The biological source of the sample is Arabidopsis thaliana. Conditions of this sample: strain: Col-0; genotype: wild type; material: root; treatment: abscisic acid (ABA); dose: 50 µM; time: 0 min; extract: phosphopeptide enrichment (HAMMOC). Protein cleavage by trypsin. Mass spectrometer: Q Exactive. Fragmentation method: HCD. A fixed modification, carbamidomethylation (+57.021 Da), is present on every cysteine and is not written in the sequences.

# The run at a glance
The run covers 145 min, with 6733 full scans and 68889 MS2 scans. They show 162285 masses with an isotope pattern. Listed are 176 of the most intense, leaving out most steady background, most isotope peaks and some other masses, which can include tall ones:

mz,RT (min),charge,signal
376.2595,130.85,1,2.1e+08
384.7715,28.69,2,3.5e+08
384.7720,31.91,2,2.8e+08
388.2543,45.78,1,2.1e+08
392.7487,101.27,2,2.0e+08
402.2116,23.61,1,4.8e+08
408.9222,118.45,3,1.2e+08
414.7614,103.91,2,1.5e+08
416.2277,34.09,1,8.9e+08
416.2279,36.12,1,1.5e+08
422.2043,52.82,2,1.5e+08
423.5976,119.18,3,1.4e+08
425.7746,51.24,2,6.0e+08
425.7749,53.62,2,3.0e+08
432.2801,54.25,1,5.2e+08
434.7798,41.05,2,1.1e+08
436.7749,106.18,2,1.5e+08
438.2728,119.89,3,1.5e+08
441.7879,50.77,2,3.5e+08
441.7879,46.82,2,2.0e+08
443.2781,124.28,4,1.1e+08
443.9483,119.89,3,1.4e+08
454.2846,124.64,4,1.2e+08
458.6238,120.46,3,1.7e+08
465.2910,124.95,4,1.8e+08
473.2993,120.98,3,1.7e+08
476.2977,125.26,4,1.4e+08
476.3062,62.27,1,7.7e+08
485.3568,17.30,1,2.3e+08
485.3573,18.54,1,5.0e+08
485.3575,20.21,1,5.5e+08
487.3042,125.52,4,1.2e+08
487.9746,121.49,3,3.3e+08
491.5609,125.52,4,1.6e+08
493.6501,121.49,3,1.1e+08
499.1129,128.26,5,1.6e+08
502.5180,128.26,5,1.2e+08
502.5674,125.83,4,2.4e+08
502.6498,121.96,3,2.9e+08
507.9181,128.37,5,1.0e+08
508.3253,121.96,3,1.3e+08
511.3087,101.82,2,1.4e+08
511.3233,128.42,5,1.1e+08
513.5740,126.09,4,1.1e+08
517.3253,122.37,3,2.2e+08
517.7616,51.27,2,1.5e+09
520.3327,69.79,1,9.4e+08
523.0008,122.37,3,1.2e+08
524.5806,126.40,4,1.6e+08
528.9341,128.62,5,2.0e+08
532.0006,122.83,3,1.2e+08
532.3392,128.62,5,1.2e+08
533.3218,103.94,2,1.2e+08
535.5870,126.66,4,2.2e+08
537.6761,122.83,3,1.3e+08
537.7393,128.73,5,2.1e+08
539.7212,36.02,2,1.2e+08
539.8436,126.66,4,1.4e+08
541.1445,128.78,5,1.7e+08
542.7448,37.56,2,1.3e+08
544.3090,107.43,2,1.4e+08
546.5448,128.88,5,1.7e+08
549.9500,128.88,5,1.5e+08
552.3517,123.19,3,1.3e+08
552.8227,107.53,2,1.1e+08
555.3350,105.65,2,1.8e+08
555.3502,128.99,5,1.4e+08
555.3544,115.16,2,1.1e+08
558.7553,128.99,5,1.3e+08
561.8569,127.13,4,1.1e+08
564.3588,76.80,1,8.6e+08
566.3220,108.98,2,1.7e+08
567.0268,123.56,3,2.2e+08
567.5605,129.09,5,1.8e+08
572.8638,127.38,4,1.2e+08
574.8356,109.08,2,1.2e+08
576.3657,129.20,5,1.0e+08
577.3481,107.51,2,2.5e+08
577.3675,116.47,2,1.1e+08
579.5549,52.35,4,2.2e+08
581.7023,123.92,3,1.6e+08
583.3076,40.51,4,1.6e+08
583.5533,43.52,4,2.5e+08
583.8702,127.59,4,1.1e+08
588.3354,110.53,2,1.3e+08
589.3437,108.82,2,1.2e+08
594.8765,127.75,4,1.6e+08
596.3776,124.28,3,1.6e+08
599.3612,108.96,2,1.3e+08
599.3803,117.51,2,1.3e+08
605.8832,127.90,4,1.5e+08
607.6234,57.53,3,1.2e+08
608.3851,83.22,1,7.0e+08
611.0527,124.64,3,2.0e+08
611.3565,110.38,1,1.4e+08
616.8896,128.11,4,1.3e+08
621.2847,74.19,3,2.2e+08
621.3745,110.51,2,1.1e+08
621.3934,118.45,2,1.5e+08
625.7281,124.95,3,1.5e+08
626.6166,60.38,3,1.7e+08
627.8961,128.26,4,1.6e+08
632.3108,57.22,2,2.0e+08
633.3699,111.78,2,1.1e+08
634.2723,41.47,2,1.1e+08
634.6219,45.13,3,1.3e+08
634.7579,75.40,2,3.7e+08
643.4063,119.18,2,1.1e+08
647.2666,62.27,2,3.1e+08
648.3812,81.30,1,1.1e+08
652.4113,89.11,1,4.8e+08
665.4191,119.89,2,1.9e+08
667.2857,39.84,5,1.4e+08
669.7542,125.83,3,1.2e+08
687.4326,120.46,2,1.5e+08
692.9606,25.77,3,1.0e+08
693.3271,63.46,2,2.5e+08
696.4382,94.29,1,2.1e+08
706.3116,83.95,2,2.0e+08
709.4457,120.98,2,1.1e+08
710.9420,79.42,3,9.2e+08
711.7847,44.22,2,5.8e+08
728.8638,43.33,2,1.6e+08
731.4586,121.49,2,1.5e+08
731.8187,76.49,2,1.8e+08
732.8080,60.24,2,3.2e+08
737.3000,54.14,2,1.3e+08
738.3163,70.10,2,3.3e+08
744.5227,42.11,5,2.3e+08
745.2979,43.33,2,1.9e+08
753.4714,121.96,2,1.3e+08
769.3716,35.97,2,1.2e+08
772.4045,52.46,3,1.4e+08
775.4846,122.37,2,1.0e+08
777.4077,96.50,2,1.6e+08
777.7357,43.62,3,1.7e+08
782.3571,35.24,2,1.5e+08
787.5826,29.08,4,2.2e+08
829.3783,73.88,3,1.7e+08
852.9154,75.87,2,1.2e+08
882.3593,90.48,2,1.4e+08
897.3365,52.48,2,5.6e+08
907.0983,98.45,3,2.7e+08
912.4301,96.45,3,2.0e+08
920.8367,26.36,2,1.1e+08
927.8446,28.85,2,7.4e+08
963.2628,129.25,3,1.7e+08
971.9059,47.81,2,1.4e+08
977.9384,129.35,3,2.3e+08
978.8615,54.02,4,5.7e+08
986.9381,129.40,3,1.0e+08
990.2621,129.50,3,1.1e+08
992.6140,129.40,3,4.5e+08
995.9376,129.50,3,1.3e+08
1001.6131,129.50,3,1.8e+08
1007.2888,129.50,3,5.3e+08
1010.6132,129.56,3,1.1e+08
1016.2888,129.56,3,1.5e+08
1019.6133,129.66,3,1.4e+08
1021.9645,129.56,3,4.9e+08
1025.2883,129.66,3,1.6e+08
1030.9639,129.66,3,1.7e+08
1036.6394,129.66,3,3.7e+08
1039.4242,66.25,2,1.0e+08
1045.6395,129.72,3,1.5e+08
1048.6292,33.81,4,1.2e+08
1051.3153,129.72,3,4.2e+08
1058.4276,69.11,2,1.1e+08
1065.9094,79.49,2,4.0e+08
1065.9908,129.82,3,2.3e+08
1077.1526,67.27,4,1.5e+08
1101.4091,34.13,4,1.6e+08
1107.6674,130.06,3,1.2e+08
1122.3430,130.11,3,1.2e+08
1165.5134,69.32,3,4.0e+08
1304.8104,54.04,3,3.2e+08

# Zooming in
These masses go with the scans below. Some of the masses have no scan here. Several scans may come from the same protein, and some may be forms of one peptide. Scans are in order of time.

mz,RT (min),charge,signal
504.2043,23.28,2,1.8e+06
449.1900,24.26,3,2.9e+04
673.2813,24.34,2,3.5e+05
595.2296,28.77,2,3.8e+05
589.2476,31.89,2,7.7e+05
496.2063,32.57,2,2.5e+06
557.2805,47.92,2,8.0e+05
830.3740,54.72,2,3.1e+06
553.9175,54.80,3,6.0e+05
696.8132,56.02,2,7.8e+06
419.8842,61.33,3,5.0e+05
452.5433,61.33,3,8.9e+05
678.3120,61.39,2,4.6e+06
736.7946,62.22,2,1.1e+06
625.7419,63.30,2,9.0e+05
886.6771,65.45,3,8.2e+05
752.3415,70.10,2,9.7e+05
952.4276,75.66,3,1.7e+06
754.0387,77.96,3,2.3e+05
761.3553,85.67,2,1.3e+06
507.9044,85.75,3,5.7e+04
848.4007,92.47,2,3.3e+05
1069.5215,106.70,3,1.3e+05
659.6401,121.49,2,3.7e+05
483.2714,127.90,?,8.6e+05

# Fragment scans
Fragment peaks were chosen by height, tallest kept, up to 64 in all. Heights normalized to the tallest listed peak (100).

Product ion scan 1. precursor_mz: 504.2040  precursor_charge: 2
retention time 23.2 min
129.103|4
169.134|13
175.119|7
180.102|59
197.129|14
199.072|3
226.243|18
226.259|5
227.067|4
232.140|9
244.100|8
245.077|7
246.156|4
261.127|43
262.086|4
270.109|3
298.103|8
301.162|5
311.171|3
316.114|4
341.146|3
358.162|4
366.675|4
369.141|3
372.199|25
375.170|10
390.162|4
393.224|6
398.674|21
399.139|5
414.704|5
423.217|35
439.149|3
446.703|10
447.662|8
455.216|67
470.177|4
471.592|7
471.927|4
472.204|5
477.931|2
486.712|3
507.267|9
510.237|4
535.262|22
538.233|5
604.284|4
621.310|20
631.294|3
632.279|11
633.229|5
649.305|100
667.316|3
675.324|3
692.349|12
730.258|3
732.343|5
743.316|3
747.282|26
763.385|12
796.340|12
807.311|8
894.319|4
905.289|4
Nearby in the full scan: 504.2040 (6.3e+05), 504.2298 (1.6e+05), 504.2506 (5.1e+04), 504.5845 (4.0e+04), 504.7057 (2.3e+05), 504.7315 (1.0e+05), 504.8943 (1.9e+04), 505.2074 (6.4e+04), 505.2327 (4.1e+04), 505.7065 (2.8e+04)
Match: LM(ox)NYAS(ph)GR (prob. 99%)
Source protein: Uncharacterized protein T9I1.1 (T9I1.1, Q9C7J0)
Peak assignments:
175.12: y1 +R
232.14: y2 +G
399.14: y3 +S(ph)
470.18: y4 +A
747.28: y6 +NY
894.32: y7 +M(ox)
447.66: y7++
261.13: b2 +LM(ox)
375.17: b3 +N
538.23: b4 +Y
301.16: y3-H3PO4
372.20: y4-H3PO4
535.26: y5-H3PO4
649.31: y6-H3PO4
730.26: y6-NH3
796.34: y7-H3PO4
398.67: y7-H3PO4++
439.15: y7-NH3++
197.13: b2-CH4SO
311.17: b3-CH4SO
510.24: a4
455.22: prec-H3PO4++
472.20: prec-CH4SO++
262.09: internal M(ox)N
Probable second peptide in the scan: EDAANNFAR (2+), giving b2 245.08, y2 246.16, b3 316.11, y3 393.22, y4 507.27, y5 621.31, y6 692.35, y7 763.39

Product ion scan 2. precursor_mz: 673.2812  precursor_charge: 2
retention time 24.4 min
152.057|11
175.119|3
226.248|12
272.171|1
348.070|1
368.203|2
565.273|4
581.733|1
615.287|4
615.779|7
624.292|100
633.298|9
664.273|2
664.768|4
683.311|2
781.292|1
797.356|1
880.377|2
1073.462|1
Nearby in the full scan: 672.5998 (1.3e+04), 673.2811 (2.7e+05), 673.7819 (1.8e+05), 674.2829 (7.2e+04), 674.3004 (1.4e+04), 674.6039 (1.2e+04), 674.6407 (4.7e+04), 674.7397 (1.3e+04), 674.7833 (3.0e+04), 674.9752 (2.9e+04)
Match: RAAS(ph)AEDNFER (prob. 90%)
Source protein: Coatomer subunit epsilon-1 (At1g30630, Q9SA78)
Peak assignments:
175.12: y1 +R
565.27: y4 +NFE
880.38: y7 +AED
781.29: b7
368.20: b4-H3PO4
683.31: b7-H3PO4
797.36: b8-H3PO4
1073.46: b10-H3PO4
624.29: prec-H3PO4++
664.27: prec-H2O++
664.77: prec-NH3++

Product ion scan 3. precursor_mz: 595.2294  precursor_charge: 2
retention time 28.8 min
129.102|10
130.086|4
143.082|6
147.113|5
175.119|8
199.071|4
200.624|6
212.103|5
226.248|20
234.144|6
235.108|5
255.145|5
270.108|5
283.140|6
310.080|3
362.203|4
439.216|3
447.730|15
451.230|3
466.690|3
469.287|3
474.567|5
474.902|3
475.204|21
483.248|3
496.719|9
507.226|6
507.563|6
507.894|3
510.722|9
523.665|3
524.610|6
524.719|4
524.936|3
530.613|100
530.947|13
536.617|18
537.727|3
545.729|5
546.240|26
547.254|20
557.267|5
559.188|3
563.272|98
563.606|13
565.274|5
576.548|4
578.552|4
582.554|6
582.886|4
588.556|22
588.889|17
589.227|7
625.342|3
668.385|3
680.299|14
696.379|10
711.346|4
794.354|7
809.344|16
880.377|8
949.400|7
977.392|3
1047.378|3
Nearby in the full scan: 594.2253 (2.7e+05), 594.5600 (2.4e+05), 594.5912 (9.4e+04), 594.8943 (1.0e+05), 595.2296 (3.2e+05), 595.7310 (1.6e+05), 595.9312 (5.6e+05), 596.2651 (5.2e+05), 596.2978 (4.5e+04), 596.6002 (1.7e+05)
Against scan 2, the neutral mass is about 156.10 Da lighter. The peaks in common include that scan's y1, y4 and y7.
Match: AAS(ph)AEDNFER (prob. 99%)
Source protein: Coatomer subunit epsilon-1 (At1g30630, Q9SA78)
Peak assignments:
175.12: y1 +R
451.23: y3 +FE
565.27: y4 +N
680.30: y5 +D
809.34: y6 +E
880.38: y7 +A
1047.38: y8 +S(ph)
143.08: b2 +AA
310.08: b3 +S(ph)
949.40: y8-H3PO4
475.20: y8-H3PO4++
510.72: y9-H3PO4++
212.10: b3-H3PO4
283.14: b4-H3PO4
546.24: prec-H3PO4++

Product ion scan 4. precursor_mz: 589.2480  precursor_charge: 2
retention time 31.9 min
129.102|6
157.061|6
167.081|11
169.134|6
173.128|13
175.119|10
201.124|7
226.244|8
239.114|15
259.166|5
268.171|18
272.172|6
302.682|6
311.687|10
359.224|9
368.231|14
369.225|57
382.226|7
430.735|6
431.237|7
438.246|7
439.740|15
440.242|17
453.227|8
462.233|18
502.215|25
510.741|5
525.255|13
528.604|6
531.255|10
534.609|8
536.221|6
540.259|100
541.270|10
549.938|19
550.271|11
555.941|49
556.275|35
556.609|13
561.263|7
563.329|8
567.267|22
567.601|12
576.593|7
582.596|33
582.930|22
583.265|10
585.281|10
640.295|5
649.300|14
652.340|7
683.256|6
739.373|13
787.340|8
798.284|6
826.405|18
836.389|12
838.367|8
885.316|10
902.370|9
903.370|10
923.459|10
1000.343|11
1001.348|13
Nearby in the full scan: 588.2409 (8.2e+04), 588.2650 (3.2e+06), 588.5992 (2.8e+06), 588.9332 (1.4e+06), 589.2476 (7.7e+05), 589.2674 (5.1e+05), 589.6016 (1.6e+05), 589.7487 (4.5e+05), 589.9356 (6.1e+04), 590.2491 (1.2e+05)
Match: SS(ph)PSSNYSLR (prob. 65%); S(ph)SPSSNYSLR (prob. 35%)
These differ only in where the modification sits.
Source protein: IRK-interacting protein (IRKI, Q9LXU9)
Peak assignments under the best match:
175.12: y1 +R
652.34: y5
739.37: y6 +S
826.41: y7 +S
923.46: y8 +P
462.23: y8++
453.23: y8-H2O++
157.06: b2-H3PO4
540.26: prec-H3PO4++

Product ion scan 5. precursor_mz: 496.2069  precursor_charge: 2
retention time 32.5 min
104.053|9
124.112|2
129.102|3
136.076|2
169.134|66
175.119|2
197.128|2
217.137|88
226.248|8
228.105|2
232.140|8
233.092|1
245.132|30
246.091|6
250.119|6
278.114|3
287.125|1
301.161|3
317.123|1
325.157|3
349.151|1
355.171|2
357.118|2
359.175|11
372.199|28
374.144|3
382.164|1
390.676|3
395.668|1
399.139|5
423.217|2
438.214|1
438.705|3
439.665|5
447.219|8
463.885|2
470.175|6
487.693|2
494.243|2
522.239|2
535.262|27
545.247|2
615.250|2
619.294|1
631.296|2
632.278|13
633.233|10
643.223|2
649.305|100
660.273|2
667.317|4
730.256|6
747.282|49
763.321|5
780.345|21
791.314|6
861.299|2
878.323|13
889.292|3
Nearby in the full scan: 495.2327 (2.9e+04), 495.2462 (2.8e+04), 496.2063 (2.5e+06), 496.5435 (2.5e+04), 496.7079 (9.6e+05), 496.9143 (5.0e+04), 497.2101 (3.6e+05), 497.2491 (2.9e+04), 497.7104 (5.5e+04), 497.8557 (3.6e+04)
Compared with scan 1, the neutral mass is about 15.99 Da lighter. Recurring here: scan 1's y1, y2, y3, y4 and y6. Moved by the same mass, divided by the ion's charge: scan 1's b2 to 245.13, b3 to 359.18, b4 to 522.24, y7 to 878.32, y7++ to 439.67.
Match: LMNYAS(ph)GR (prob. 99%)
Source protein: Uncharacterized protein T9I1.1 (T9I1.1, Q9C7J0)
Peak assignments:
175.12: y1 +R
232.14: y2 +G
399.14: y3 +S(ph)
470.18: y4 +A
633.23: y5 +Y
317.12: y5++
747.28: y6 +N
374.14: y6++
878.32: y7 +M
439.67: y7++
245.13: b2 +LM
359.18: b3 +N
522.24: b4 +Y
301.16: y3-H3PO4
372.20: y4-H3PO4
535.26: y5-H3PO4
649.31: y6-H3PO4
730.26: y6-NH3
325.16: y6-H3PO4++
780.35: y7-H3PO4
861.30: y7-NH3
390.68: y7-H3PO4++
217.14: a2
494.24: a4
447.22: prec-H3PO4++
487.69: prec-NH3++
246.09: internal MN
250.12: internal NY-CO
278.11: internal NY
349.15: internal NYA
104.05: immonium M
136.08: immonium Y

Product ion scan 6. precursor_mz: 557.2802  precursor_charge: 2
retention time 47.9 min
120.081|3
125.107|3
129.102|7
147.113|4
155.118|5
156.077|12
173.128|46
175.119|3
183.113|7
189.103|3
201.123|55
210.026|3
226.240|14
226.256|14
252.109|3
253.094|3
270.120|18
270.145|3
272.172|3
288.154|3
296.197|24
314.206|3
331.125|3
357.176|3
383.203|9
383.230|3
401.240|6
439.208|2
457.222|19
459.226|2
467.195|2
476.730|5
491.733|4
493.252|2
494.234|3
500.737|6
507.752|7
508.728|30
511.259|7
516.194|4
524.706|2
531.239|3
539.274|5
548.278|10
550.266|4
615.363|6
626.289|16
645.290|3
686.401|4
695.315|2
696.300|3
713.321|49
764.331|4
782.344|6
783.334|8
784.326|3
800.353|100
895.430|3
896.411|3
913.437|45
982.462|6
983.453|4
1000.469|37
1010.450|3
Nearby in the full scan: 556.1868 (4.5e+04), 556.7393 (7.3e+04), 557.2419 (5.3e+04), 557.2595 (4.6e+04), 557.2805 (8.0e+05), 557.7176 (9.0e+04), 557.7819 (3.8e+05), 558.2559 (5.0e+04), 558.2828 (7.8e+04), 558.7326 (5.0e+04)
Match: LSLSSDQLNH (prob. 99%)
Source protein: Protein-tyrosine-phosphatase PTP1 (PTP1, O82656)
Peak assignments:
156.08: y1 +H
270.12: y2 +N
383.20: y3 +L
511.26: y4 +Q
626.29: y5 +D
713.32: y6 +S
800.35: y7 +S
913.44: y8 +L
457.22: y8++
1000.47: y9 +S
500.74: y9++
201.12: b2 +LS
314.21: b3 +L
401.24: b4 +S
252.11: y2-H2O
253.09: y2-NH3
493.25: y4-H2O
494.23: y4-NH3
695.32: y6-H2O
696.30: y6-NH3
782.34: y7-H2O
783.33: y7-NH3
895.43: y8-H2O
896.41: y8-NH3
982.46: y9-H2O
491.73: y9-H2O++
183.11: b2-H2O
296.20: b3-H2O
383.23: b4-H2O
173.13: a2
548.28: prec-H2O++
270.15: internal SLS-H2O
288.15: internal SLS
331.13: internal SDQ
357.18: internal DQL

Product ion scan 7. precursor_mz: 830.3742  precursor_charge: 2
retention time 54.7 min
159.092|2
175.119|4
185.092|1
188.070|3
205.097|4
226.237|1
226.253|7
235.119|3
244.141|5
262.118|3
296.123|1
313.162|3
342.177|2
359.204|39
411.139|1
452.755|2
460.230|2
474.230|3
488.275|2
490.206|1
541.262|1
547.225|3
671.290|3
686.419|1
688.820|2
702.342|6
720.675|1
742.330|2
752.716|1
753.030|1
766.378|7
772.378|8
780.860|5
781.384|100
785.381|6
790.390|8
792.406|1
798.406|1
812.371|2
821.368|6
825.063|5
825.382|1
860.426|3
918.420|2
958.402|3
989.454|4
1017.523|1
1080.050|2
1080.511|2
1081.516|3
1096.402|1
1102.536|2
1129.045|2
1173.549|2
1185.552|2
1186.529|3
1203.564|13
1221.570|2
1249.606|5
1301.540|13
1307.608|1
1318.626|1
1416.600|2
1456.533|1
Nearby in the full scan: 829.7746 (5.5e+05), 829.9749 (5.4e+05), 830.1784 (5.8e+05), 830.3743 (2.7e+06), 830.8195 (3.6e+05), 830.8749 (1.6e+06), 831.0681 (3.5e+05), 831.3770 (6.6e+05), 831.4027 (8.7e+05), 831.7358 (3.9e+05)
Match: RSS(ph)FIATDVEDPSR (prob. 98%)
Source protein: 1-phosphatidylinositol-3-phosphate 5-kinase FAB1B (FAB1B, Q9LUM0)
Peak assignments:
175.12: y1 +R
359.20: y3 +PS
474.23: y4 +D
702.34: y6 +VE
918.42: y8 +TD
989.45: y9 +A
1102.54: y10 +I
1249.61: y11 +F
1416.60: y12 +S(ph)
244.14: b2 +RS
411.14: b3 +S(ph)
671.29: b5 +FI
742.33: b6 +A
958.40: b8 +TD
1301.54: b11 +VED
342.18: y3-NH3
1318.63: y12-H3PO4
313.16: b3-H3PO4
460.23: b4-H3PO4
860.43: b8-H3PO4
1203.56: b11-H3PO4
781.38: prec-H3PO4++
821.37: prec-H2O++
185.09: internal PS

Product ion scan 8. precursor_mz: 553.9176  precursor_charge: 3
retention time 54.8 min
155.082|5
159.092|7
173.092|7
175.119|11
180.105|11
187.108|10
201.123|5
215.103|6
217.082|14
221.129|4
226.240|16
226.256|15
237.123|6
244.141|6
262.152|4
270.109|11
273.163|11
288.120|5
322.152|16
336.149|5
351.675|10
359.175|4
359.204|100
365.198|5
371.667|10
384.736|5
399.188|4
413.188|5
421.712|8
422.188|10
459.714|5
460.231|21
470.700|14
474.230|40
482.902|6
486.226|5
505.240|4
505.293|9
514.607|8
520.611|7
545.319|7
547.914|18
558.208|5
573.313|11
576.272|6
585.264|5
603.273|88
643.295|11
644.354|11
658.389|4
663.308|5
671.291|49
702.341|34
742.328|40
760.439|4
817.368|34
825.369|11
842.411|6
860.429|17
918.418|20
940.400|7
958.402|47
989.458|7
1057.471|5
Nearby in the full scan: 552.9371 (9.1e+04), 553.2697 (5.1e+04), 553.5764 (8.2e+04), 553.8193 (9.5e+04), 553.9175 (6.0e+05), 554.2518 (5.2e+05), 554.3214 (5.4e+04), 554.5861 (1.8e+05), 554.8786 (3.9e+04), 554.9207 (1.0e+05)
The same neutral mass as scan 7, in a different charge state and at about the same time. Shared peaks include that scan's b6, b8, y1, y3, y4, y6, y8 and y9.
Match: RSS(ph)FIATDVEDPSR (prob. 70%); RS(ph)SFIATDVEDPSR (prob. 25%)
These differ only in where the modification sits.
Source protein: 1-phosphatidylinositol-3-phosphate 5-kinase FAB1B (FAB1B, Q9LUM0)
Peak assignments under the best match:
175.12: y1 +R
262.15: y2 +S
359.20: y3 +P
180.11: y3++
474.23: y4 +D
603.27: y5 +E
702.34: y6 +V
351.68: y6++
817.37: y7 +D
918.42: y8 +T
459.71: y8++
989.46: y9 +A
244.14: b2 +RS
558.21: b4 +S(ph)F
671.29: b5 +I
336.15: b5++
742.33: b6 +A
371.67: b6++
422.19: b7++ +T
958.40: b8 +D
1057.47: b9 +V
585.26: y5-H2O
486.23: y9-H2O++
460.23: b4-H3PO4
573.31: b5-H3PO4
644.35: b6-H3PO4
825.37: b7-H2O
413.19: b7-H2O++
860.43: b8-H3PO4
940.40: b8-H2O
470.70: b8-H2O++
643.30: a5
547.91: prec-H2O+++
155.08: internal AT-H2O
173.09: internal AT
187.11: internal DV-CO
215.10: internal DV
217.08: internal TD
270.11: internal ATD-H2O
288.12: internal ATD

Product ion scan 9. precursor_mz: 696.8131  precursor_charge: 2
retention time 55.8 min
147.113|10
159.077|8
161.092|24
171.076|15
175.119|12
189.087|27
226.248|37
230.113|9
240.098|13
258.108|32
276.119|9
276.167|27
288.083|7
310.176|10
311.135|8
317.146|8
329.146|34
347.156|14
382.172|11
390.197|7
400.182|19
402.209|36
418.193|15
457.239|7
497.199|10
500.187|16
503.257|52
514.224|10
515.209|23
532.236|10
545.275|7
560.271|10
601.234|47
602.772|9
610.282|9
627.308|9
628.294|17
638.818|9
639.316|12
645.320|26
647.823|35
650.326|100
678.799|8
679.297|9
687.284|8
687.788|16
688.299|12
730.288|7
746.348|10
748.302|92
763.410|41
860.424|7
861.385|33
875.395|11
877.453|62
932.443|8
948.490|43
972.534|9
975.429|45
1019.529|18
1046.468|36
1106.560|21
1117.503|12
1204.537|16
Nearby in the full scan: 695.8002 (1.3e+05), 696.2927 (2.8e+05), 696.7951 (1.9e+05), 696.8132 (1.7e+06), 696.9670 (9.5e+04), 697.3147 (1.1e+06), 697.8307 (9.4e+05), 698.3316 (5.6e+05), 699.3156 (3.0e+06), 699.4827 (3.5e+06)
Match: TSSAANLFTGS(ph)TR (prob. 90%); TSSAANLFTGST(ph)R (prob. 5%)
These differ only in where the modification sits.
Source protein: Protein-tyrosine-phosphatase PTP1 (PTP1, O82656)
Peak assignments under the best match:
175.12: y1 +R
276.17: y2 +T
500.19: y4 +GS(ph)
601.23: y5 +T
748.30: y6 +F
861.39: y7 +L
975.43: y8 +N
1046.47: y9 +A
1117.50: y10 +A
1204.54: y11 +S
602.77: y11++
189.09: b2 +TS
276.12: b3 +S
347.16: b4 +A
418.19: b5 +A
532.24: b6 +N
645.32: b7 +L
402.21: y4-H3PO4
503.26: y5-H3PO4
650.33: y6-H3PO4
730.29: y6-H2O
763.41: y7-H3PO4
877.45: y8-H3PO4
948.49: y9-H3PO4
1019.53: y10-H3PO4
1106.56: y11-H3PO4
171.08: b2-H2O
258.11: b3-H2O
329.15: b4-H2O
400.18: b5-H2O
514.22: b6-H2O
515.21: b6-NH3
627.31: b7-H2O
628.29: b7-NH3
932.44: b10-H2O
161.09: a2
390.20: a5
647.82: prec-H3PO4++
688.30: prec-NH3++
159.08: internal SA
230.11: internal SAA
317.15: internal SSAA

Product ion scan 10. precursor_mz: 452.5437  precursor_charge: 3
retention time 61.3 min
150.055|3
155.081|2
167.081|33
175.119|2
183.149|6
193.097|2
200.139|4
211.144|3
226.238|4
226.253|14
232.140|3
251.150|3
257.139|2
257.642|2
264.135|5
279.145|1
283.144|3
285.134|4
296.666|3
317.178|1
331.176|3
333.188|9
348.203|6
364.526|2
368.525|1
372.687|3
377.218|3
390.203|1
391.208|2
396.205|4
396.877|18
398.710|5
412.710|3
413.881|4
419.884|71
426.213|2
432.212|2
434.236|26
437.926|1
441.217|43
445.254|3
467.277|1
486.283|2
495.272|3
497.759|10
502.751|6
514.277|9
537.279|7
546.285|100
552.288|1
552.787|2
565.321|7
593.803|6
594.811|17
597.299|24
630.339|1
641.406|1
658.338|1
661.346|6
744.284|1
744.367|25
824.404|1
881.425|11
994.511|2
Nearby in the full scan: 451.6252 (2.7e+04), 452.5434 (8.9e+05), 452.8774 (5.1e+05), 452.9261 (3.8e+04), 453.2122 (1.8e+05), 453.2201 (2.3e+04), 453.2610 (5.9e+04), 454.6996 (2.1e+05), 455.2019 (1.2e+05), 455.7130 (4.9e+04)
Match: S(ph)PPLHFYTTGR (prob. 99%)
Source protein: IRK-interacting protein (IRKI, Q9LXU9)
Peak assignments:
175.12: y1 +R
232.14: y2 +G
333.19: y3 +T
434.24: y4 +T
597.30: y5 +Y
744.37: y6 +F
372.69: y6++
881.43: y7 +H
441.22: y7++
994.51: y8 +L
497.76: y8++
546.29: y9++ +P
364.53: y9+++
594.81: y10++ +P
396.88: y10+++
432.21: y7-H2O++
537.28: y9-H2O++
167.08: b2-H3PO4
264.14: b3-H3PO4
377.22: b4-H3PO4
514.28: b5-H3PO4
257.64: b5-H3PO4++
661.35: b6-H3PO4
331.18: b6-H3PO4++
824.40: b7-H3PO4
412.71: b7-H3PO4++
419.88: prec-H3PO4+++
183.15: internal PL-CO
211.14: internal PL
251.15: internal LH
257.14: internal HF-CO
285.13: internal HF
348.20: internal PLH
445.25: internal PPLH
495.27: internal PLHF
658.34: internal PLHFY

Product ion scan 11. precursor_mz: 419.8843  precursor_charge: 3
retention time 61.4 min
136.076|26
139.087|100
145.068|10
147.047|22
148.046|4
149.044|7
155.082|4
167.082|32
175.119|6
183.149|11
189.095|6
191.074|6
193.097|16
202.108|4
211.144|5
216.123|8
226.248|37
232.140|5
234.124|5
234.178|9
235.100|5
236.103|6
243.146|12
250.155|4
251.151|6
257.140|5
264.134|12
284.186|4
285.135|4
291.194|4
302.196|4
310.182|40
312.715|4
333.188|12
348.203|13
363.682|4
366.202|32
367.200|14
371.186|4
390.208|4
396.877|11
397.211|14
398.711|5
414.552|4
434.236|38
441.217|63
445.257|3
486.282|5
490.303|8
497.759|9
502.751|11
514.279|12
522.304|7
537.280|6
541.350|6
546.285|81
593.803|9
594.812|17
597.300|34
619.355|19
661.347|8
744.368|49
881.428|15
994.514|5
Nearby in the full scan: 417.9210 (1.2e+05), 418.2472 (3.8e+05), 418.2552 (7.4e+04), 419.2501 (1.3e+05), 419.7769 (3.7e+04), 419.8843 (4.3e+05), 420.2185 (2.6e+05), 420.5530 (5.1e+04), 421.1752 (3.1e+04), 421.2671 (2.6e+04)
Against scan 10, the neutral mass is about 97.98 Da lighter. The peaks in common include that scan's y6, y7, y7++, y8, y8++, y9++, y10++ and y10+++.
Match: S(-h2o)PPLHFYTTGR (prob. 90%)
Source protein: IRK-interacting protein (IRKI, Q9LXU9)
Peak assignments:
175.12: y1 +R
232.14: y2 +G
333.19: y3 +T
434.24: y4 +T
597.30: y5 +Y
744.37: y6 +F
881.43: y7 +H
441.22: y7++
994.51: y8 +L
497.76: y8++
546.29: y9++ +P
594.81: y10++ +P
396.88: y10+++
167.08: b2 +S(-h2o)P
264.13: b3 +P
514.28: b5 +LH
661.35: b6 +F
363.68: y6-H2O++
537.28: y9-H2O++
139.09: a2
486.28: a5
183.15: internal PL-CO
211.14: internal PL
251.15: internal LH
257.14: internal HF-CO
285.14: internal HF
348.20: internal PLH
445.26: internal PPLH
136.08: immonium Y
397.21: y10+++ M+1

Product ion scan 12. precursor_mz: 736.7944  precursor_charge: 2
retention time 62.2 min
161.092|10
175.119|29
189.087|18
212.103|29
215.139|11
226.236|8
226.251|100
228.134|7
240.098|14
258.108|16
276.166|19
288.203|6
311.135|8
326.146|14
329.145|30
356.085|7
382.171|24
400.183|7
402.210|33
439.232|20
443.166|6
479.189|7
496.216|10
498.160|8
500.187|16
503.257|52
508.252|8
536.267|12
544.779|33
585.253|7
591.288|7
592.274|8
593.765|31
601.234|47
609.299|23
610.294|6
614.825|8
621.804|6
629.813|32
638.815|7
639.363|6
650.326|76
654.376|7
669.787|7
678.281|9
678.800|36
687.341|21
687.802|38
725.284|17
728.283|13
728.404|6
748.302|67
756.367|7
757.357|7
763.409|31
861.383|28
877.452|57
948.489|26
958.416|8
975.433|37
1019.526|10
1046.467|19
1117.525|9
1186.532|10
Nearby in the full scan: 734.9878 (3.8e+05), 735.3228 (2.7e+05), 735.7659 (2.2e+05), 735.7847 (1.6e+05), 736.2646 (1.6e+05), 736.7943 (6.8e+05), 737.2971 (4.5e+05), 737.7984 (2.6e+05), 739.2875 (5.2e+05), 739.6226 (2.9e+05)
Relative to scan 9, the neutral mass is about 79.96 Da heavier. Recurring here: that scan's y1, y2, y4, y5, y6, y7, y8 and y9. Moved by the same mass: scan 9's b3 to 356.09, b5 to 498.16, b7 to 725.28.
Match: TSS(ph)AANLFTGS(ph)TR (prob. 90%); TSS(ph)AANLFTGST(ph)R (prob. 10%)
These differ only in where the modification sits.
Source protein: Protein-tyrosine-phosphatase PTP1 (PTP1, O82656)
Peak assignments under the best match:
175.12: y1 +R
276.17: y2 +T
443.17: y3 +S(ph)
500.19: y4 +G
601.23: y5 +T
748.30: y6 +F
861.38: y7 +L
975.43: y8 +N
1046.47: y9 +A
189.09: b2 +TS
356.09: b3 +S(ph)
498.16: b5 +AA
725.28: b7 +NL
402.21: y4-H3PO4
503.26: y5-H3PO4
650.33: y6-H3PO4
763.41: y7-H3PO4
877.45: y8-H3PO4
439.23: y8-H3PO4++
948.49: y9-H3PO4
1019.53: y10-H3PO4
1186.53: y11-H3PO4
593.77: y11-H3PO4++
258.11: b3-H3PO4
329.15: b4-H3PO4
400.18: b5-H3PO4
161.09: a2
687.80: prec-H3PO4++
728.28: prec-NH3++
228.13: internal NL

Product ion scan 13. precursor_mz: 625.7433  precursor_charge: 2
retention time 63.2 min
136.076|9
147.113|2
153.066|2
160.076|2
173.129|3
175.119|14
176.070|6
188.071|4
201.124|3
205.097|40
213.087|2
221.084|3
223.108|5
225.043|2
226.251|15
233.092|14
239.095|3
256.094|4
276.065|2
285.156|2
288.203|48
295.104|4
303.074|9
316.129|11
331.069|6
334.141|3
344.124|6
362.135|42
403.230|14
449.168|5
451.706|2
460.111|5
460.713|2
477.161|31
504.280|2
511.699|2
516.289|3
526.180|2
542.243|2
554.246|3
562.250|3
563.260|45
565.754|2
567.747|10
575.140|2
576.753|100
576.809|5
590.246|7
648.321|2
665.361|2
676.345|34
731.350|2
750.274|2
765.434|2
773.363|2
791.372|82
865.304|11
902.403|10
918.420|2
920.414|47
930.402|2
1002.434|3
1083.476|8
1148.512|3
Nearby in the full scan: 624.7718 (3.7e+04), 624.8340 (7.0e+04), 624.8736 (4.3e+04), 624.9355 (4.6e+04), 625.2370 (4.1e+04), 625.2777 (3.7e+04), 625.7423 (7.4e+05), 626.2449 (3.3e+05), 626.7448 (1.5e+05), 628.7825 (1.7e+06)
Match: S(ph)YEDLCDLR (prob. 99%)
Source protein: NAC domain-containing protein 87 (NAC087, Q9FK44)
Peak assignments:
175.12: y1 +R
288.20: y2 +L
403.23: y3 +D
563.26: y4 +C
676.35: y5 +L
791.37: y6 +D
920.41: y7 +E
460.71: y7++
1083.48: y8 +Y
542.24: y8++
331.07: b2 +S(ph)Y
460.11: b3 +E
575.14: b4 +D
773.36: y6-H2O
902.40: y7-H2O
451.71: y7-H2O++
233.09: b2-H3PO4
362.14: b3-H3PO4
477.16: b4-H3PO4
590.25: b5-H3PO4
750.27: b6-H3PO4
865.30: b7-H3PO4
303.07: a2
576.75: prec-H3PO4++
276.07: internal CD
136.08: immonium Y

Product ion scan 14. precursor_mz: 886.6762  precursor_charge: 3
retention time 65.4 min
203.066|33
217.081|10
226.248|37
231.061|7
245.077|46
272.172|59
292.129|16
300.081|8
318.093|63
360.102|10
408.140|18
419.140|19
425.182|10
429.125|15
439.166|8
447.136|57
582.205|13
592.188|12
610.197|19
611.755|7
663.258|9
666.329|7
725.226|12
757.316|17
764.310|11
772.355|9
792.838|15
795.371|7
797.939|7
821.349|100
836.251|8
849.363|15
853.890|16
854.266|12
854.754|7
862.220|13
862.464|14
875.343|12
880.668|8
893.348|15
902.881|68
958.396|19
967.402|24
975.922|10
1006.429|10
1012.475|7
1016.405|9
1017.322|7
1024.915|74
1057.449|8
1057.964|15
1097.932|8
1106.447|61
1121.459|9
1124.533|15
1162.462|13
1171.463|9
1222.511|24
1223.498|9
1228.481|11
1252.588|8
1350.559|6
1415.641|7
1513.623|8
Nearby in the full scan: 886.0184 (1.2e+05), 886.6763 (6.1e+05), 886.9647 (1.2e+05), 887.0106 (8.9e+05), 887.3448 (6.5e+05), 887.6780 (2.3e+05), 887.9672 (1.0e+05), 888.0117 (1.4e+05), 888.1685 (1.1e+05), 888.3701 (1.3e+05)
Match: SDDEYDEYGAYQTDIETSHS(ph)PR (prob. 95%)
Source protein: 1-phosphatidylinositol-3-phosphate 5-kinase FAB1B (FAB1B, Q9LUM0)
Peak assignments:
272.17: y2 +PR
439.17: y3 +S(ph)
663.26: y5 +SH
764.31: y6 +T
893.35: y7 +E
1006.43: y8 +I
1121.46: y9 +D
1222.51: y10 +T
611.76: y10++
1350.56: y11 +Q
1513.62: y12 +Y
757.32: y12++
792.84: y13++ +A
821.35: y14++ +G
902.88: y15++ +Y
967.40: y16++ +E
1024.92: y17++ +D
1106.45: y18++ +Y
1228.48: y20++ +DE
203.07: b2 +SD
318.09: b3 +D
447.14: b4 +E
610.20: b5 +Y
725.23: b6 +D
854.27: b7 +E
1017.32: b8 +Y
666.33: y6-H3PO4
795.37: y7-H3PO4
875.34: y7-H2O
1124.53: y10-H3PO4
1252.59: y11-H3PO4
1415.64: y12-H3PO4
772.36: y14-H3PO4++
853.89: y15-H3PO4++
958.40: y16-H2O++
975.92: y17-H3PO4++
1016.41: y17-NH3++
1057.45: y18-H3PO4++
1097.93: y18-NH3++
1162.46: y19-NH3++
300.08: b3-H2O
429.13: b4-H2O
592.19: b5-H2O
836.25: b7-H2O
419.14: a4
582.21: a5
880.67: prec-H2O+++
217.08: internal TD
231.06: internal DD
245.08: internal DE
292.13: internal YQ
360.10: internal DDE
408.14: internal DEY

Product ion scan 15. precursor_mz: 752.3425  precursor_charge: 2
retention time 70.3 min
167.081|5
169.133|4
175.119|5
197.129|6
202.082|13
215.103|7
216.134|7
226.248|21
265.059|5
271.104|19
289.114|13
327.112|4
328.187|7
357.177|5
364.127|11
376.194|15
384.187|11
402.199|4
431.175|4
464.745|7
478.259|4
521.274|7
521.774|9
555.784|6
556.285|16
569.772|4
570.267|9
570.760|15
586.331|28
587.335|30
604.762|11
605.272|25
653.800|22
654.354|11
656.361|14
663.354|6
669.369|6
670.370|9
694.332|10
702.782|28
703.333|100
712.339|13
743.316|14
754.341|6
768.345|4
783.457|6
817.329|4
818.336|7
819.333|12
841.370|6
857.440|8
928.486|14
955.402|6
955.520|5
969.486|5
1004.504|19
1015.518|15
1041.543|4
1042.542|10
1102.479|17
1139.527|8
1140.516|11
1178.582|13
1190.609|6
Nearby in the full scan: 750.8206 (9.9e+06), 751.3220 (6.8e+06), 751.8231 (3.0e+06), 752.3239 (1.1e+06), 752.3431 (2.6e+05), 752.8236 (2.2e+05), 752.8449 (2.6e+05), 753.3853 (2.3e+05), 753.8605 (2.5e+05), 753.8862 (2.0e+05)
Match: SNSIFNSPS(ph)ITEK (prob. 55%); SNSIFNSPSIT(ph)EK (prob. 40%)
These differ only in where the modification sits.
Source protein: IRK-interacting protein (IRKI, Q9LXU9)
Peak assignments under the best match:
754.34: y6
841.37: y7 +S
1102.48: y9 +FN
202.08: b2 +SN
289.11: b3 +S
402.20: b4 +I
656.36: y6-H3PO4
857.44: y8-H3PO4
1004.50: y9-H3PO4
271.10: b3-H2O
384.19: b4-H2O

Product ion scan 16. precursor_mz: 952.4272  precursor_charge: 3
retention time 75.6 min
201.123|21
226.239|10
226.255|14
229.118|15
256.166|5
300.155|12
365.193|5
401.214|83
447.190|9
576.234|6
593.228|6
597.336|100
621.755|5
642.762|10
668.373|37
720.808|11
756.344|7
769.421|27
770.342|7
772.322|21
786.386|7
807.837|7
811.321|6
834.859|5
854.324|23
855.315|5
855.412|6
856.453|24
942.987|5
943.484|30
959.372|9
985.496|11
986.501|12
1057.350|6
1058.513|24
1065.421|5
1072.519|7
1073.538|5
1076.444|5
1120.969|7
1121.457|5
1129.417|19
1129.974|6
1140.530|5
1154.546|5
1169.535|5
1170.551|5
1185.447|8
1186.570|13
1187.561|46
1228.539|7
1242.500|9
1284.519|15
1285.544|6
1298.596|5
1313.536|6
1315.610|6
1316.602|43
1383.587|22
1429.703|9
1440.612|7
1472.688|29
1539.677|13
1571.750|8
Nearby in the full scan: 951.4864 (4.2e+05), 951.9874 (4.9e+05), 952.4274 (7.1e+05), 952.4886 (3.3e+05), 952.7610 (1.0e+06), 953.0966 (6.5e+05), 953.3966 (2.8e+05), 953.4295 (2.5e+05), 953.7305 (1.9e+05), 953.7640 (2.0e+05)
Match: DIAM(ox)EGGS(ph)AEKVVGVEEDSSTAPVPER (prob. 99%)
Source protein: non-specific serine/threonine protein kinase (PPK2, Q9FK52)
Peak assignments:
401.21: y3 +PER
597.34: y5 +PV
668.37: y6 +A
769.42: y7 +T
856.45: y8 +S
943.48: y9 +S
1058.51: y10 +D
1187.56: y11 +E
1316.60: y12 +E
1472.69: y14 +GV
1571.75: y15 +V
786.39: y15++
1140.53: y22++
229.12: b2 +DI
300.16: b3 +A
447.19: b4 +M(ox)
576.23: b5 +E
1057.35: b10
1185.45: b11 +K
593.23: b11++
1284.52: b12 +V
642.76: b12++
1383.59: b13 +V
1440.61: b14 +G
720.81: b14++
1539.68: b15 +V
770.34: b15++
834.86: b16++ +E
1129.97: b22++
1169.54: y11-H2O
1298.60: y12-H2O
959.37: b10-H3PO4
1120.97: b22-H2O++
1121.46: b22-NH3++
201.12: a2
256.17: internal VVG

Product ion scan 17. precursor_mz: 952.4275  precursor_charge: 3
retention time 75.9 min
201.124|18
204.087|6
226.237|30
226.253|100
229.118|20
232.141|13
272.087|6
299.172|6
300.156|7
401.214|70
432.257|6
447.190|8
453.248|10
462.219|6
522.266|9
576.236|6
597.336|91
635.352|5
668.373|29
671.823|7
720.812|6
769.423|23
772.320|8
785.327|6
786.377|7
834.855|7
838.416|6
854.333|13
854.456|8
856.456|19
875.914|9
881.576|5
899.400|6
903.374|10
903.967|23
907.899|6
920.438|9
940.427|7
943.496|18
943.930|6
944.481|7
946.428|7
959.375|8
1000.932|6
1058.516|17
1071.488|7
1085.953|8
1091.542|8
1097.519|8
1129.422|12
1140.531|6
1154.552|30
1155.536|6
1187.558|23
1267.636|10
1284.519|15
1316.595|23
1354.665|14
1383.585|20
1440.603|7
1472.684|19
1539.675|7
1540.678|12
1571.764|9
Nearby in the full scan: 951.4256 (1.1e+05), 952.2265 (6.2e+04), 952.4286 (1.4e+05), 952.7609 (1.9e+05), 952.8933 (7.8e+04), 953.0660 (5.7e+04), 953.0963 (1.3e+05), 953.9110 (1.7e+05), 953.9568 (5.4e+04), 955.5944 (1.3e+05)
Same precursor as scan 16 and at about the same time. The peaks in common include that scan's y9, y10, y11, y12, y14, y15, y15++ and y22++.
Match: DIAM(ox)EGGS(ph)AEKVVGVEEDSSTAPVPER (prob. 99%)
Source protein: non-specific serine/threonine protein kinase (PPK2, Q9FK52)
Peak assignments:
401.21: y3 +PER
597.34: y5 +PV
299.17: y5++
668.37: y6 +A
769.42: y7 +T
856.46: y8 +S
943.50: y9 +S
1058.52: y10 +D
1187.56: y11 +E
1316.60: y12 +E
1472.68: y14 +GV
1571.76: y15 +V
786.38: y15++
1140.53: y22++
229.12: b2 +DI
300.16: b3 +A
447.19: b4 +M(ox)
576.24: b5 +E
1284.52: b12
1383.59: b13 +V
1440.60: b14 +G
720.81: b14++
1539.68: b15 +V
834.86: b16++ +E
899.40: b17++ +E
1091.54: y22-H3PO4++
959.38: b10-H3PO4
671.82: b14-H3PO4++
907.90: b18-H3PO4++
1085.95: b21-NH3++
201.12: a2
946.43: prec-H2O+++
1540.68: b15 M+1

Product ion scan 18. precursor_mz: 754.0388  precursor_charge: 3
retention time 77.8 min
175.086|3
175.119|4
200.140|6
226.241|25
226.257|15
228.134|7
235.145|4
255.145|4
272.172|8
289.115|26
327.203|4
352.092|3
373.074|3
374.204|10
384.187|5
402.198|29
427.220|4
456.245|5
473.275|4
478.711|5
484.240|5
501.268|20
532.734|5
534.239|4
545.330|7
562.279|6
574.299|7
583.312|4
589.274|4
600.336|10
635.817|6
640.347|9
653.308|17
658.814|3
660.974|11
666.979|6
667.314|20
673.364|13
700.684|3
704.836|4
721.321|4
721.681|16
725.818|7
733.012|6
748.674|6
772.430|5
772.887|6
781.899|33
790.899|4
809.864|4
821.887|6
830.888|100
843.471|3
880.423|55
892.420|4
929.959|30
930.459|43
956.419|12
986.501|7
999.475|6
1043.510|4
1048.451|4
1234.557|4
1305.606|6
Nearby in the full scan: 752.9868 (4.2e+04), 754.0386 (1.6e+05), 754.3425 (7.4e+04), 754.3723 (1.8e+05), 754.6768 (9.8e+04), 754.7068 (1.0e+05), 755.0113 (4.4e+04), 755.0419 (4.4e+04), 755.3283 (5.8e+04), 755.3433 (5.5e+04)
Match: SSNLVVPLTDSHS(ph)AVVSSQPR (prob. 65%); SSNLVVPLTDS(ph)HSAVVSSQPR (prob. 30%)
These differ only in where the modification sits.
Source protein: IRK-interacting protein (IRKI, Q9LXU9)
Peak assignments under the best match:
175.12: y1 +R
272.17: y2 +P
574.30: y5 +SSQ
673.36: y6 +V
772.43: y7 +V
843.47: y8 +A
1234.56: y11 +SHS(ph)
725.82: y13++ +TD
830.89: y15++ +PL
880.42: y16++ +V
929.96: y17++ +V
986.50: y18++ +L
289.12: b3 +SSN
402.20: b4 +L
501.27: b5 +V
600.34: b6 +V
255.15: y2-NH3
781.90: y15-H3PO4++
821.89: y15-H2O++
384.19: b4-H2O
484.24: b5-NH3
583.31: b6-NH3
374.20: a4
473.28: a5
200.14: internal NL-CO
228.13: internal NL
327.20: internal NLV
427.22: internal PLTD
930.46: y17++ M+1

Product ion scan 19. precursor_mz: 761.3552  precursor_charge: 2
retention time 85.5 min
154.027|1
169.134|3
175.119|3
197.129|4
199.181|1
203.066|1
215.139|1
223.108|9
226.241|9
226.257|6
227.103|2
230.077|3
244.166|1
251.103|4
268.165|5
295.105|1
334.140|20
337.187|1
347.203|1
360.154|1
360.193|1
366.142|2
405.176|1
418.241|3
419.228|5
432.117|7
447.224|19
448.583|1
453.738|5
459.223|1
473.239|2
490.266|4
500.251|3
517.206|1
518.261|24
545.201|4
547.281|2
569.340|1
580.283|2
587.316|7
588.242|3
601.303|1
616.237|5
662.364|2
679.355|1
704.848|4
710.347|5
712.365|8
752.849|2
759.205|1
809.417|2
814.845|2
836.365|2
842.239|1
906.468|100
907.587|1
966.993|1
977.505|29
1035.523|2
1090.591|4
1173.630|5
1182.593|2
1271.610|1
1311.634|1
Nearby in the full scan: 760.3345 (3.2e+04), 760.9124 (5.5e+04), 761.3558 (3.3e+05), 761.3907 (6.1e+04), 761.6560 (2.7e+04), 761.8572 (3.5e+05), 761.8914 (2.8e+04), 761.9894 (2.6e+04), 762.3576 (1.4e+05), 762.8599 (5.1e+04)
Match: SYT(ph)LAPVYEAATR (prob. 99%)
Source protein: Uncharacterized protein T9I1.1 (T9I1.1, Q9C7J0)
Peak assignments:
175.12: y1 +R
347.20: y3 +AT
418.24: y4 +A
547.28: y5 +E
710.35: y6 +Y
809.42: y7 +V
906.47: y8 +P
453.74: y8++
977.51: y9 +A
1090.59: y10 +L
1271.61: y11 +T(ph)
251.10: b2 +SY
432.12: b3 +T(ph)
545.20: b4 +L
616.24: b5 +A
1173.63: y11-H3PO4
587.32: y11-H3PO4++
334.14: b3-H3PO4
447.22: b4-H3PO4
518.26: b5-H3PO4
223.11: a2
517.21: a4
588.24: a5
712.37: prec-H3PO4++
169.13: internal PV-CO
197.13: internal PV
268.17: internal APV
295.11: internal T(ph)L
360.19: internal PVY
366.14: internal T(ph)LA

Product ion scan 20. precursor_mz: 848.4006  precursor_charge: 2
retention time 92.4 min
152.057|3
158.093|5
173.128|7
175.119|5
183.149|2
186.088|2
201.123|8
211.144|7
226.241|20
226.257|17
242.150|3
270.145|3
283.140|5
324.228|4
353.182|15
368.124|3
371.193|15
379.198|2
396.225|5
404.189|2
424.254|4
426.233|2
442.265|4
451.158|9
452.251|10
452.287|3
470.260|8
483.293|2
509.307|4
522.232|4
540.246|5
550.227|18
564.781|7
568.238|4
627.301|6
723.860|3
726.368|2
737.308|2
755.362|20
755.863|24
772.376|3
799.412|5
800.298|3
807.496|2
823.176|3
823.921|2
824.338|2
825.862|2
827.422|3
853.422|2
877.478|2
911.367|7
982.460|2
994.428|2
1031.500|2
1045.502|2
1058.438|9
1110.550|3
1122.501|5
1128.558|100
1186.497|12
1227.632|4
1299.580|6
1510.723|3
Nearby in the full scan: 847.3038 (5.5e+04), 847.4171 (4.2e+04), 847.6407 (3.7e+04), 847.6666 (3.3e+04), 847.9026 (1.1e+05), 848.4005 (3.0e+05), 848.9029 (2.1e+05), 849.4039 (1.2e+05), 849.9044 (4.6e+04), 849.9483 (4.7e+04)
Match: SIS(ph)TVPGFTVSTYEK (prob. 90%); S(ph)ISTVPGFTVSTYEK (prob. 5%)
These differ only in where the modification sits.
Source protein: 1-phosphatidylinositol-3-phosphate 5-kinase FAB1B (FAB1B, Q9LUM0)
Peak assignments under the best match:
627.30: y5
726.37: y6 +V
827.42: y7 +T
1031.50: y9 +GF
1128.56: y10 +P
564.78: y10++
1227.63: y11 +V
201.12: b2 +SI
368.12: b3 +S(ph)
568.24: b5 +TV
1110.55: y10-H2O
270.15: b3-H3PO4
371.19: b4-H3PO4
451.16: b4-H2O
470.26: b5-H3PO4
550.23: b5-H2O
173.13: a2
540.25: a5
799.41: prec-H3PO4++

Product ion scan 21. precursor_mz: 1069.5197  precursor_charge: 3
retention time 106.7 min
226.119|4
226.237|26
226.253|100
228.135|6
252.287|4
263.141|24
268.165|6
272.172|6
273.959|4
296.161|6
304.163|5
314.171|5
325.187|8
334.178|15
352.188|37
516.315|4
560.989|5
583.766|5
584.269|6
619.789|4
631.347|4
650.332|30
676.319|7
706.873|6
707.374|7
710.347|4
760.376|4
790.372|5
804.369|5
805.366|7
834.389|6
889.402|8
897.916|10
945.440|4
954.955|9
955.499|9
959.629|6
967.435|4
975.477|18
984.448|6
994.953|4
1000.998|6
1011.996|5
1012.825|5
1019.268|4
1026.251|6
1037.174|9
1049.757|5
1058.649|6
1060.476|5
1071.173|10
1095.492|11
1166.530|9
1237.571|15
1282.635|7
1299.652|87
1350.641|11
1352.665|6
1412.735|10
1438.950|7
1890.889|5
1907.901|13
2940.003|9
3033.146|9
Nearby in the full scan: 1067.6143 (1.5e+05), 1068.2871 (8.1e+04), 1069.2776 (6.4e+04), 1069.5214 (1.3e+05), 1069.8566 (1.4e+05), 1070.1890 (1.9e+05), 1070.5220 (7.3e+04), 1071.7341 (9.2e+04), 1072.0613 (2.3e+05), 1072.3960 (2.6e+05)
Match: N(deam)HFYLGAYQAAINNSEIPNLSQEDIVER (prob. 95%)
Source protein: Coatomer subunit epsilon-1 (At1g30630, Q9SA78)
Peak assignments:
304.16: y2 +ER
516.32: y4 +IV
631.35: y5 +D
760.38: y6 +E
975.48: y8 +SQ
1299.65: y11 +PNL
650.33: y11++
1412.74: y12 +I
706.87: y12++
676.32: b5
804.37: b7 +GA
967.44: b8 +Y
1095.49: b9 +Q
1166.53: b10 +A
583.77: b10++
1237.57: b11 +A
1350.64: b12 +I
897.92: b16++
1907.90: b17 +I
1282.64: y11-NH3
889.40: b16-NH3++
1890.89: b17-NH3
945.44: b17-H2O++
228.14: internal IN
325.19: internal IPN
334.18: internal YLG
584.27: b10++ M+1
707.37: y12++ M+1

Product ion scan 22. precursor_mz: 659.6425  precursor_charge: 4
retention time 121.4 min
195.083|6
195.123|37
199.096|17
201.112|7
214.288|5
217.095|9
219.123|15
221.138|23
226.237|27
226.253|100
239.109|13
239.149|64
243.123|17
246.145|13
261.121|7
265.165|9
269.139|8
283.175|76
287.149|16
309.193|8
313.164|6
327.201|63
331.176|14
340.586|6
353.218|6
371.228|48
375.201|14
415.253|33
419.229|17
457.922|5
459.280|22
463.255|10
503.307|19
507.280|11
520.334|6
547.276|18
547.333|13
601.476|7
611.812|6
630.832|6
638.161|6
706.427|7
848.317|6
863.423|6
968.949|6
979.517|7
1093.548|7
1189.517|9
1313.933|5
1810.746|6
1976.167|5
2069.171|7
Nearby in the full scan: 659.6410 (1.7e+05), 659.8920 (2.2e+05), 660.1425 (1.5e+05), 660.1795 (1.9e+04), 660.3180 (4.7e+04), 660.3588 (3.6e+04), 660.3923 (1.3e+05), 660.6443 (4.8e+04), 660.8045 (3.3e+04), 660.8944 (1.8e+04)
Match: unassigned

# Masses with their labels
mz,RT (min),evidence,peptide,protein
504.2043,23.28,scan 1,LM(ox)NYAS(ph)GR,T9I1.1
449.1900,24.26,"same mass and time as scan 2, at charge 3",RAAS(ph)AEDNFER,At1g30630
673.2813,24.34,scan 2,RAAS(ph)AEDNFER,At1g30630
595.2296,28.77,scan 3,AAS(ph)AEDNFER,At1g30630
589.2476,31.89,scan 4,SS(ph)PSSNYSLR (site uncertain),IRKI
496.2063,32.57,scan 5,LMNYAS(ph)GR,T9I1.1
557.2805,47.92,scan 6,LSLSSDQLNH,PTP1
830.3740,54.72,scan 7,RSS(ph)FIATDVEDPSR,FAB1B
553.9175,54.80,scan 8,RSS(ph)FIATDVEDPSR (site uncertain),FAB1B
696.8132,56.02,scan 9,TSSAANLFTGS(ph)TR (site uncertain),PTP1
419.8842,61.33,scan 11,S(-h2o)PPLHFYTTGR,IRKI
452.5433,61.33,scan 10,S(ph)PPLHFYTTGR,IRKI
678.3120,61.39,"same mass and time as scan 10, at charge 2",S(ph)PPLHFYTTGR,IRKI
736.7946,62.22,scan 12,TSS(ph)AANLFTGS(ph)TR (site uncertain),PTP1
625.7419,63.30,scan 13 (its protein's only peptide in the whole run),S(ph)YEDLCDLR,NAC087 (rests on one peptide)
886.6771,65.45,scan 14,SDDEYDEYGAYQTDIETSHS(ph)PR,FAB1B
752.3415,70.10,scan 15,SNSIFNSPS(ph)ITEK (site uncertain),IRKI
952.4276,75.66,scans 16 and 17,DIAM(ox)EGGS(ph)AEKVVGVEEDSSTAPVPER,PPK2
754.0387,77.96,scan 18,SSNLVVPLTDSHS(ph)AVVSSQPR (site uncertain),IRKI
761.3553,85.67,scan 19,SYT(ph)LAPVYEAATR,T9I1.1
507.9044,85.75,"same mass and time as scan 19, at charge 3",SYT(ph)LAPVYEAATR,T9I1.1
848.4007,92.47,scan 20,SIS(ph)TVPGFTVSTYEK (site uncertain),FAB1B
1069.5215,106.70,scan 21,N(deam)HFYLGAYQAAINNSEIPNLSQEDIVER,At1g30630
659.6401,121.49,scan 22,no label,-
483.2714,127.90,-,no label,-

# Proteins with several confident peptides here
- Scans 1, 5 and 19: 2 peptides of Uncharacterized protein T9I1.1 (T9I1.1, Q9C7J0). These scans cover residues 898-905 and 948-960 of its 1028 residues.
- Scans 2, 3 and 21: 3 peptides of Coatomer subunit epsilon-1 (At1g30630, Q9SA78). These scans cover residues 15-42 and 276-286 of its 292 residues.
- Scans 4, 10, 11, 15 and 18: 4 peptides of IRK-interacting protein (IRKI, Q9LXU9). These scans cover residues 36-45, 141-151, 181-201 and 221-233 of its 562 residues.
- Scans 6, 9 and 12: 2 peptides of Protein-tyrosine-phosphatase PTP1 (PTP1, O82656). These scans cover residues 6-18 and 31-40 of its 340 residues.
- Scans 7, 8, 14 and 20: 3 peptides of 1-phosphatidylinositol-3-phosphate 5-kinase FAB1B (FAB1B, Q9LUM0). These scans cover residues 185-198, 206-227 and 683-697 of its 1791 residues.